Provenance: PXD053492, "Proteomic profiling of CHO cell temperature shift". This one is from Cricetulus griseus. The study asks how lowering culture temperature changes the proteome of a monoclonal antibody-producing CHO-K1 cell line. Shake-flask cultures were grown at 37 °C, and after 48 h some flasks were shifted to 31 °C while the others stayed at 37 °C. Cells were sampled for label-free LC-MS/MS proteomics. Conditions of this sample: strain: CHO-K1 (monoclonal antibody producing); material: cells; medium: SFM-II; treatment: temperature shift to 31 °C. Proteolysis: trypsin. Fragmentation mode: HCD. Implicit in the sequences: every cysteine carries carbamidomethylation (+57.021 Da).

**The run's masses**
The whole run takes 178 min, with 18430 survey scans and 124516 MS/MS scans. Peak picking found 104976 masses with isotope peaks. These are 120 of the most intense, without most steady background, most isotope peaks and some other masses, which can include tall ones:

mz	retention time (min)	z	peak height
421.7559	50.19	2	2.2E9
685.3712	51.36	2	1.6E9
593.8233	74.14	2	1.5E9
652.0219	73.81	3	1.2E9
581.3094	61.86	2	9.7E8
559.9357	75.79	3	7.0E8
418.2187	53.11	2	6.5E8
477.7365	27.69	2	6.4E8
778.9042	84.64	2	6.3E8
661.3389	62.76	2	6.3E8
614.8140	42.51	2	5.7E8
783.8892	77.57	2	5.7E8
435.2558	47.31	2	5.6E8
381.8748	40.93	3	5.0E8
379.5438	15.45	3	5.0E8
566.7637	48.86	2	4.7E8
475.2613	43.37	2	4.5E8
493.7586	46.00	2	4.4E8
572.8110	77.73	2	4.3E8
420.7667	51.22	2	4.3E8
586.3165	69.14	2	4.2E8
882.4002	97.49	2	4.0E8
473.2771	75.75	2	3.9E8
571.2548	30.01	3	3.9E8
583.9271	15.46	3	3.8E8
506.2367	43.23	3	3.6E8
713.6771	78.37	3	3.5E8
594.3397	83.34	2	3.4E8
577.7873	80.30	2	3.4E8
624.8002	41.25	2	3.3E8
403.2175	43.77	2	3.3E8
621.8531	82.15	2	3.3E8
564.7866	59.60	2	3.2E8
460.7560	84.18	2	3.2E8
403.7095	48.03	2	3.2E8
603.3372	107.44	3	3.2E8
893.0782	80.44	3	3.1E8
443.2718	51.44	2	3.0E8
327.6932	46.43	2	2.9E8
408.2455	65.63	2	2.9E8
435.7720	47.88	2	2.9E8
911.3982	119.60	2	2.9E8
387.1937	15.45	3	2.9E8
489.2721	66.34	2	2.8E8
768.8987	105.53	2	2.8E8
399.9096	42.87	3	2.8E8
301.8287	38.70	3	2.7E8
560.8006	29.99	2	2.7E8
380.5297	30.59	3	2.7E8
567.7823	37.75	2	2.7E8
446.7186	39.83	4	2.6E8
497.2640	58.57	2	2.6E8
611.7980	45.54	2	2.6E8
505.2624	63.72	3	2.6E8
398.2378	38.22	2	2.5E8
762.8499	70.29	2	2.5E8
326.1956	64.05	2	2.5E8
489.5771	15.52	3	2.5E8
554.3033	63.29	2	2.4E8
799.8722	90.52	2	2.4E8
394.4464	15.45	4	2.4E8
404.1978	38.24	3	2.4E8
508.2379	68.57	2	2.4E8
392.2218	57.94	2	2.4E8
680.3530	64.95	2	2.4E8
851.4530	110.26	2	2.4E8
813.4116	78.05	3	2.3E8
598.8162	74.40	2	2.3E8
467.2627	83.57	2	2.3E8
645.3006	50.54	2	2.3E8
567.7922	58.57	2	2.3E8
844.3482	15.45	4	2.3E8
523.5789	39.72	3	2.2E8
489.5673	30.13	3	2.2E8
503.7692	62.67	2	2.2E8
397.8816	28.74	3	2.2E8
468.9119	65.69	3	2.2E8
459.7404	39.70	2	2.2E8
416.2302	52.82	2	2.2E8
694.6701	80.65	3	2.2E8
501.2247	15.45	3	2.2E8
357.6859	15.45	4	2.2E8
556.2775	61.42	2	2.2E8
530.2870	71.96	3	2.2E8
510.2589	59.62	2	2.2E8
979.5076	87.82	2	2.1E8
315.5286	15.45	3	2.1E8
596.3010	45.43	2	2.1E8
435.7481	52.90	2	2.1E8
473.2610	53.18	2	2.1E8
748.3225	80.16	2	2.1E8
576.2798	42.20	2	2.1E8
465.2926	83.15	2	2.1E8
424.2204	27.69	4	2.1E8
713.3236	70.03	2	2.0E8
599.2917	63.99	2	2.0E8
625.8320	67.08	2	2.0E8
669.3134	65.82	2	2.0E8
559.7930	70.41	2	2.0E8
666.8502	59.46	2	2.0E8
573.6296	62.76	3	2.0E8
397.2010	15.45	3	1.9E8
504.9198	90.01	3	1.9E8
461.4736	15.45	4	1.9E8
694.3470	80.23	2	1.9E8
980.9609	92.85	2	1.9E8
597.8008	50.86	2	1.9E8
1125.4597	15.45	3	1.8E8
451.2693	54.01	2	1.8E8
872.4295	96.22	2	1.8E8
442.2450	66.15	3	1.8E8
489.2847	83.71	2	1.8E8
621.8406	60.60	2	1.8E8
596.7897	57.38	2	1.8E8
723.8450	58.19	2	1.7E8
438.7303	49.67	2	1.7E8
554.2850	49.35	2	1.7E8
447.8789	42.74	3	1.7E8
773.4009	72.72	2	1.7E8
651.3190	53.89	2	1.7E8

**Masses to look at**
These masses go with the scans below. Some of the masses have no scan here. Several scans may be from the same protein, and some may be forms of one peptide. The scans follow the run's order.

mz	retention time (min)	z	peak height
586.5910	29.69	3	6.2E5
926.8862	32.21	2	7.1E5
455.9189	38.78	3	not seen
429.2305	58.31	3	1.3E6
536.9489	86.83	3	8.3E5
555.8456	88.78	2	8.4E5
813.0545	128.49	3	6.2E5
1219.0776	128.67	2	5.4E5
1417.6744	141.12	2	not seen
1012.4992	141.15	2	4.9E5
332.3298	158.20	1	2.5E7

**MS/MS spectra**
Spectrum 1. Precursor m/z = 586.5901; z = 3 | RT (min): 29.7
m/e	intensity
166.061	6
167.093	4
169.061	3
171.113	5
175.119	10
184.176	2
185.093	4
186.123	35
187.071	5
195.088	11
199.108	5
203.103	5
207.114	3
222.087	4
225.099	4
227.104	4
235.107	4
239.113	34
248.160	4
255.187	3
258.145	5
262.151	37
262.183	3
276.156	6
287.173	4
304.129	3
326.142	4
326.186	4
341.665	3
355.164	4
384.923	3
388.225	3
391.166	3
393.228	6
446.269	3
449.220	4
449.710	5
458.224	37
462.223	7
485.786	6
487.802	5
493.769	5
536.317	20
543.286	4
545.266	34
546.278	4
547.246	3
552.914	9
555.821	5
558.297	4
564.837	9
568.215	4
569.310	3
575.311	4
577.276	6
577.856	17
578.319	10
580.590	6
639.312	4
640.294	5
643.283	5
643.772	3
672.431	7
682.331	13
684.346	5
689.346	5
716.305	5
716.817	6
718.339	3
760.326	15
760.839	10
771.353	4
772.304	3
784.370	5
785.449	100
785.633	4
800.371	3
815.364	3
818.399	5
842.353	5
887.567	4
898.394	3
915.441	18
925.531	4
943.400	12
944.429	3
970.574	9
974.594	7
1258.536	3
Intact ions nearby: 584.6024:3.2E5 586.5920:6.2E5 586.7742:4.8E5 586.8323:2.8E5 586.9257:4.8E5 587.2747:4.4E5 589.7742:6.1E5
Call: THSFENVTCHPADSR - very strong
Peaks accounted for:
175.119	y1
262.151	y2
545.266	y5
682.331	y6
341.665	y6^2
842.353	y7
943.400	y8
643.283	y11^2
716.817	y12^2
760.326	y13^2
239.113	b2
326.142	b3
716.305	b6
815.364	b7
898.394	b8-H2O
449.710	b8-H2O^2
580.590	prec-H2O^3

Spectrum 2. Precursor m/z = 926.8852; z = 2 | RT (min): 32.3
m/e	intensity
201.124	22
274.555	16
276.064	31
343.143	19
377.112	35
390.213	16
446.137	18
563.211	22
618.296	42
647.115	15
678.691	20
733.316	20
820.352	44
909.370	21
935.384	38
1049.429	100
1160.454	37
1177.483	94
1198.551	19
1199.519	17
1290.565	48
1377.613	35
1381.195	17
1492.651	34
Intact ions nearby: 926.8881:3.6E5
Call: VTCDSLQNDSDNNQSR - very strong
Peaks accounted for:
390.213	y3
618.296	y5
733.316	y6
820.352	y7
935.384	y8
1049.429	y9
1177.483	y10
1290.565	y11
1377.613	y12
1492.651	y13
201.124	b2
563.211	b5
1160.454	y10-NH3
343.143	b3-H2O
276.064	internal CD
377.112	internal TCD

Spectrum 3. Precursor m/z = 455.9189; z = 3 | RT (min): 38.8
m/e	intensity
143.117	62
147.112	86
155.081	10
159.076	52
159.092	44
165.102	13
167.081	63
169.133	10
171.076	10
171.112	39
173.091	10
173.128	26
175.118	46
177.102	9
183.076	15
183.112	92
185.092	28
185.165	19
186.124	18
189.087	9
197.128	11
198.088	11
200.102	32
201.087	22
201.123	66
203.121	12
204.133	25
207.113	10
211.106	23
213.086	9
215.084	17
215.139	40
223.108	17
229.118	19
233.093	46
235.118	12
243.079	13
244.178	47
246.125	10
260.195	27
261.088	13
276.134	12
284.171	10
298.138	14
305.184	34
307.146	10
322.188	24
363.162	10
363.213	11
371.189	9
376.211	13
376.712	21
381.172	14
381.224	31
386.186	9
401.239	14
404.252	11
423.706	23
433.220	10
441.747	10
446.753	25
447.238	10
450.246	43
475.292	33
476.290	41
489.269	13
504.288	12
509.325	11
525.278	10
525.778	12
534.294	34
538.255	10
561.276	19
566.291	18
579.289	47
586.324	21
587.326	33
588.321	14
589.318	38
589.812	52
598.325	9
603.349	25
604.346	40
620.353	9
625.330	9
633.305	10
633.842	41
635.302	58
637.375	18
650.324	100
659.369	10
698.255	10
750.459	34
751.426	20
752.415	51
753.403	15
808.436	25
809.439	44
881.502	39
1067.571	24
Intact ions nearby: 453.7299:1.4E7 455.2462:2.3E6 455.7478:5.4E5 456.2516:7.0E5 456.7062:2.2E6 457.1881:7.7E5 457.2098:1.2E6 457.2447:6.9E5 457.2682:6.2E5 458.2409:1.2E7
Call: VAQWMIQKPHK - very strong
Peaks accounted for:
147.112	y1
284.171	y2
381.224	y3
637.375	y5
750.459	y6
881.502	y7
1067.571	y8
534.294	y8^2
598.325	y9^2
633.842	y10^2
171.112	b2
363.213	y3-H2O
620.353	y5-NH3
525.778	y8-NH3^2
589.812	y9-NH3^2
625.330	y10-NH3^2
143.117	a2
450.246	prec-NH3^3
159.092	immonium W

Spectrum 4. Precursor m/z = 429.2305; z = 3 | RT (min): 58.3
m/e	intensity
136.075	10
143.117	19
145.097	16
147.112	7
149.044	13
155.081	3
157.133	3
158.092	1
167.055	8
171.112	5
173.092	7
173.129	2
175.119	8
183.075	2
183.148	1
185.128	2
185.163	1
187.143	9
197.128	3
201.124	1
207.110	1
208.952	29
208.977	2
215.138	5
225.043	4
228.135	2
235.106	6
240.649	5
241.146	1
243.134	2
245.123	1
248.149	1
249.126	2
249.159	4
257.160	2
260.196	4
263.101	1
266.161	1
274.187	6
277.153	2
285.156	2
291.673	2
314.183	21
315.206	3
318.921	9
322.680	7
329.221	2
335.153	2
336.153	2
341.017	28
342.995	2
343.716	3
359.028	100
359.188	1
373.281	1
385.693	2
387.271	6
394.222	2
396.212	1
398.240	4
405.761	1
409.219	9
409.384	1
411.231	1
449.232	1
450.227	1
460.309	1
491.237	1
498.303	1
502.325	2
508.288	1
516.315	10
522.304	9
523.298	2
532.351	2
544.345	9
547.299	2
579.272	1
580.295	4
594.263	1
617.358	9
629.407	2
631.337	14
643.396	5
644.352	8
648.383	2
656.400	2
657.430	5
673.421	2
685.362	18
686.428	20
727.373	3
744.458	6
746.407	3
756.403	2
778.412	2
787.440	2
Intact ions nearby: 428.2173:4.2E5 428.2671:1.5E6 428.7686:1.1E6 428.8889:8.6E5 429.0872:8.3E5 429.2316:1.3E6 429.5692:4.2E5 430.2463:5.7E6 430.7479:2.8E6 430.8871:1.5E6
Call: HKELFDELVR - strong
Peaks accounted for:
175.119	y1
274.187	y2
387.271	y3
516.315	y4
631.337	y5
778.412	y6
266.161	b2
508.288	b4
385.693	b6^2
158.092	y1-NH3
257.160	y2-NH3
498.303	y4-H2O
248.149	b2-H2O
Probable co-eluting peptide: IANVSILK [z=2] - y1 147.112, b2 185.128, y2 260.196, y3 373.281, b4 398.240, y6 673.421, y7 744.458

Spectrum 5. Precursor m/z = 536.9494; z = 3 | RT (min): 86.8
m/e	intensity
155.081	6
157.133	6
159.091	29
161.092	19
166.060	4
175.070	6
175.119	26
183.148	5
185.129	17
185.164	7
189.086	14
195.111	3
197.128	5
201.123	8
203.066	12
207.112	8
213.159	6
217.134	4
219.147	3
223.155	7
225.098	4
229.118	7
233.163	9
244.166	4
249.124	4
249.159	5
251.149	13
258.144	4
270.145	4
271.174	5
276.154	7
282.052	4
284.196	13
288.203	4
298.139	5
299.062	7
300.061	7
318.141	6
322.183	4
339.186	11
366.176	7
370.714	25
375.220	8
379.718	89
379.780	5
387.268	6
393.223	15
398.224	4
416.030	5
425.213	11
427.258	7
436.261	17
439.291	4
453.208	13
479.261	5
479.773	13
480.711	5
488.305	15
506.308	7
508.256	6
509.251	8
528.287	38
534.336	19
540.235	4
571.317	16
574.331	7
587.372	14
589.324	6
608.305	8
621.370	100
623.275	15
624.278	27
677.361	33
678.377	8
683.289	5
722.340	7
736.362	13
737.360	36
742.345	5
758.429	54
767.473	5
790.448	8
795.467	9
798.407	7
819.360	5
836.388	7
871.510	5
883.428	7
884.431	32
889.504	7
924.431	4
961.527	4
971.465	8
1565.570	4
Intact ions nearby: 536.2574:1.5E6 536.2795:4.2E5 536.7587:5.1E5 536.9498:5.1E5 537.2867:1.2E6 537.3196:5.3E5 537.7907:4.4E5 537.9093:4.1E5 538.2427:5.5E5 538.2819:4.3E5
Call: HLDLENNWVLVEK - strong
Peaks accounted for:
276.154	y2
375.220	y3
488.305	y4
587.372	y5
251.149	b2
366.176	b3
479.261	b4
608.305	b5
722.340	b6
836.388	b7
258.144	y2-H2O
819.360	b7-NH3
223.155	a2
159.091	immonium W
Probable co-eluting peptide: LAVLPYELR [z=2] - y1 175.119, b2 185.129, b3 284.196, y2 288.203, y5 677.361, y6 790.448, y7 889.504

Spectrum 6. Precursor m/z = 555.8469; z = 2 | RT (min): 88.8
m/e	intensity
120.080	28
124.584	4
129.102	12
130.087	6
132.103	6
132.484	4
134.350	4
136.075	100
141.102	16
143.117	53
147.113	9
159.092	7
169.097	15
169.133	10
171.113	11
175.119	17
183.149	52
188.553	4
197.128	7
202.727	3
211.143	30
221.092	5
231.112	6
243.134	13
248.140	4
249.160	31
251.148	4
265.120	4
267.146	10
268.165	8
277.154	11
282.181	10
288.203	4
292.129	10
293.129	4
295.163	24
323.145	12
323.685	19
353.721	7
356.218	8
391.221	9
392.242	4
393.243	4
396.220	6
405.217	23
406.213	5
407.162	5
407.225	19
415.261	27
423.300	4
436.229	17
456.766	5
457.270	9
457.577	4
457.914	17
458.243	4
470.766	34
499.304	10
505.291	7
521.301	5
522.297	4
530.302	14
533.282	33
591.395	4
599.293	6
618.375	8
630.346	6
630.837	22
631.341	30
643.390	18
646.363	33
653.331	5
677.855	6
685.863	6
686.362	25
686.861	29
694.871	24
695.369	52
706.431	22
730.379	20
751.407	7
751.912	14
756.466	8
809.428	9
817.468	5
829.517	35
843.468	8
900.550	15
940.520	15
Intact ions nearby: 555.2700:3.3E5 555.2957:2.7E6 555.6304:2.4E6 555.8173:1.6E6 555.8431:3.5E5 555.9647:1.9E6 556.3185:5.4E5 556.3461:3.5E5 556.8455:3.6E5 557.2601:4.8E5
Call: LPAPVLLPYK - very strong
Peaks accounted for:
147.113	y1
407.225	y3
829.517	y7
415.261	y7^2
900.550	y8
499.304	y9^2
211.143	b2
282.181	b3
591.395	b6
129.102	y1-H2O
130.087	y1-NH3
183.149	a2
268.165	internal APV
136.075	immonium Y

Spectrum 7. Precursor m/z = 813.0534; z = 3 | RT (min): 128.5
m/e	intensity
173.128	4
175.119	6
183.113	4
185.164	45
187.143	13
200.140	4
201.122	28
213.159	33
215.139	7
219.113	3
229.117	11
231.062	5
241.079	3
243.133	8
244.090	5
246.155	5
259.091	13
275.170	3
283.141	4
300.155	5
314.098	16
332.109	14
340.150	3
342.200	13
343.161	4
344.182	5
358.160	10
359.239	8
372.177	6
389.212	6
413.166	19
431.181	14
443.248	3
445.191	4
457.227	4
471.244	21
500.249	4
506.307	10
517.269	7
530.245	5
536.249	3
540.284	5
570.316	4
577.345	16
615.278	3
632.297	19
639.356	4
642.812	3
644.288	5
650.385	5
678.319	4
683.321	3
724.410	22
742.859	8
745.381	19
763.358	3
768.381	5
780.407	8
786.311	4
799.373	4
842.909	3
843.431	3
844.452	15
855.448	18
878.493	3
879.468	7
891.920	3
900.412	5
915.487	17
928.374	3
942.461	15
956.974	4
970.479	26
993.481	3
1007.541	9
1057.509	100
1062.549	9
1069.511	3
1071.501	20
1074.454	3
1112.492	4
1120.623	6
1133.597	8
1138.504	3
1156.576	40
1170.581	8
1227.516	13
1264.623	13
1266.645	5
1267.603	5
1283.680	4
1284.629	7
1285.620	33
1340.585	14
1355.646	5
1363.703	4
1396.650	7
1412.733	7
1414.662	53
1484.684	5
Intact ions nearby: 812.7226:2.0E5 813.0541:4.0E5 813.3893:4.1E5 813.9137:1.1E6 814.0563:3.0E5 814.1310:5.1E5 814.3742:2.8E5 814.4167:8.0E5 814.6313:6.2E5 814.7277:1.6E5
Call: DDTVVATENEVMAFAVLDQNQK - very strong
Peaks accounted for:
275.170	y2
389.212	y3
517.269	y4
632.297	y5
745.381	y6
844.452	y7
915.487	y8
1062.549	y9
1133.597	y10
1264.623	y11
1363.703	y12
231.062	b2
332.109	b3
431.181	b4
530.245	b5
1074.454	b10
500.249	y4-NH3
615.278	y5-NH3
314.098	b3-H2O
413.166	b4-H2O
928.374	b9-NH3
Probable co-eluting peptide: VIEEVSDMFAFIAR [z=2] - y1 175.119, b2 213.159, y2 246.155, b3 342.200, y3 359.239, b4 471.244, y4 506.307, y5 577.345, y6 724.410, y7 855.448, y8 970.479, y9 1057.509, y10 1156.576, y11 1285.620, y12 1414.662

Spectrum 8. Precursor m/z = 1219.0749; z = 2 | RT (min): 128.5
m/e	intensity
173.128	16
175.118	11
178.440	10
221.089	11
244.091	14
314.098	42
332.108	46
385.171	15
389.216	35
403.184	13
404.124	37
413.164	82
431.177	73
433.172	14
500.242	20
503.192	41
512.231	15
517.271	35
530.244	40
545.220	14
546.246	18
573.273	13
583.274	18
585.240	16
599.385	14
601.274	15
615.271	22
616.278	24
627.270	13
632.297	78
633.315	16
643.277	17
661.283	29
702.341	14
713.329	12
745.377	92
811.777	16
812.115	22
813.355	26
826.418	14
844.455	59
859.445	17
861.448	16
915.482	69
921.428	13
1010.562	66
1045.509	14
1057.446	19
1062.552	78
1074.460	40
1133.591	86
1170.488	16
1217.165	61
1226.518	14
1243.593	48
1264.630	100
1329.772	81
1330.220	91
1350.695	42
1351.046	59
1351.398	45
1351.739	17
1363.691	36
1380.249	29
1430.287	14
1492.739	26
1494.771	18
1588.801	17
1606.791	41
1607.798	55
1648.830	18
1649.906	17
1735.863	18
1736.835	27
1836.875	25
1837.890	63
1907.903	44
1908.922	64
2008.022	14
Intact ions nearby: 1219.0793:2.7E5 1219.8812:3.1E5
The same neutral mass as scan 7, at another charge and at about the same time. Recurring here: scan 7's y5, y6, y7, y8, y9, y10, y11 and y12.
Call: DDTVVATENEVMAFAVLDQNQK - very strong
Peaks accounted for:
389.216	y3
517.271	y4
632.297	y5
745.377	y6
844.455	y7
915.482	y8
1062.552	y9
1133.591	y10
1264.630	y11
1363.691	y12
1492.739	y13
1606.791	y14
1735.863	y15
1836.875	y16
1907.903	y17
332.108	b3
431.177	b4
530.244	b5
601.274	b6
702.341	b7
1074.460	b10
500.242	y4-NH3
615.271	y5-NH3
1588.801	y14-H2O
314.098	b3-H2O
413.164	b4-H2O
512.231	b5-H2O
583.274	b6-H2O
813.355	b8-H2O
1057.446	b10-NH3
403.184	a4
244.091	internal EN
1607.798	y14 iso1
1908.922	y17 iso1

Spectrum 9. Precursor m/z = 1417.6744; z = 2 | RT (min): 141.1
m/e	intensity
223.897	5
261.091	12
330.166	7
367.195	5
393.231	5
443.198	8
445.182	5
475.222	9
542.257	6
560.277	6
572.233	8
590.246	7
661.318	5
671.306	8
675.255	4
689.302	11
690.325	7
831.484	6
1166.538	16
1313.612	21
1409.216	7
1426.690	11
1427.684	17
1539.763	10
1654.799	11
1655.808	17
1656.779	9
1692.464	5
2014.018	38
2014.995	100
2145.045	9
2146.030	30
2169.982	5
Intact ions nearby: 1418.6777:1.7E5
Call: ESLMEVMPYVDILFGNETEAATFAR isolated at M+1 - strong
Peaks accounted for:
393.231	y3
1166.538	y11
1313.612	y12
1426.690	y13
1539.763	y14
1654.799	y15
2014.018	y18
2145.045	y19
330.166	b3
590.246	b5
443.198	b4-H2O
572.233	b5-H2O
671.306	b6-H2O
1427.684	y13 iso1
1655.808	y15 iso1

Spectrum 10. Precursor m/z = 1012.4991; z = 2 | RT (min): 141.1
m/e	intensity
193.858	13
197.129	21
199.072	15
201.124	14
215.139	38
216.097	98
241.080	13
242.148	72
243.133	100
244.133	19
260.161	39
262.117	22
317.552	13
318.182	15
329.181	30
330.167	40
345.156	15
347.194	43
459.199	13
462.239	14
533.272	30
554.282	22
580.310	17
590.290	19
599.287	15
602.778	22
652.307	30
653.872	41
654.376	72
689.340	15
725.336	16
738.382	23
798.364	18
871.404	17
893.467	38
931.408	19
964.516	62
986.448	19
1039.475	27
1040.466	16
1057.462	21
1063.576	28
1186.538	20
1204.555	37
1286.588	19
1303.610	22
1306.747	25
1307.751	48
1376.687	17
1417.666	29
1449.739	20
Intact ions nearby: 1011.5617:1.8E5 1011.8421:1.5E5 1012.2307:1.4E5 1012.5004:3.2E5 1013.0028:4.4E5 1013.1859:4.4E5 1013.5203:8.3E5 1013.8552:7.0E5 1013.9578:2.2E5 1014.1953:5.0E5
Call: EIIDTNGAGDAFVGGFLSQL - strong
Peaks accounted for:
260.161	y2
347.194	y3
243.133	b2
871.404	b9
986.448	b10
1057.462	b11
1204.555	b12
1303.610	b13
1417.666	b15
242.148	y2-H2O
329.181	y3-H2O
330.167	y3-NH3
554.282	b5-H2O
725.336	b7-H2O
1039.475	b11-H2O
1040.466	b11-NH3
1186.538	b12-H2O
1286.588	b13-NH3
215.139	a2
262.117	internal GGF
318.182	internal AFV
244.133	b2 iso1

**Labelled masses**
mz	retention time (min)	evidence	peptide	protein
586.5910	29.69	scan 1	THSFENVTCHPADSR	Dennd4c
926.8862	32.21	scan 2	VTCDSLQNDSDNNQSR	Dennd4c
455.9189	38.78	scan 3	VAQWMIQKPHK	ADK
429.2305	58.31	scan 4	HKELFDELVR	ADK
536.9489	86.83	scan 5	HLDLENNWVLVEK	ADK
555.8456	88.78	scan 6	LPAPVLLPYK	Mms19
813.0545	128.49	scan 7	DDTVVATENEVMAFAVLDQNQK	ADK
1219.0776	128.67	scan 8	DDTVVATENEVMAFAVLDQNQK	ADK
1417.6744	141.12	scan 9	ESLMEVMPYVDILFGNETEAATFAR isolated at M+1	ADK
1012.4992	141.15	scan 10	EIIDTNGAGDAFVGGFLSQL	ADK
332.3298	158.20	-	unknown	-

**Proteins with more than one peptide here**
- Scans 1 and 2: 2 peptides of DENN domain-containing protein 4C isoform X3 (Dennd4c, A0A9J7FFS4). These scans cover residues 1145-1159 and 1202-1217 of its 1960 residues.
- Scans 3, 4, 5, 7, 8, 9 and 10: 6 peptides of Adenosine kinase (ADK, P55262). These scans cover residues 61-70, 88-98, 165-177, 224-248 and 285-326 of its 361 residues.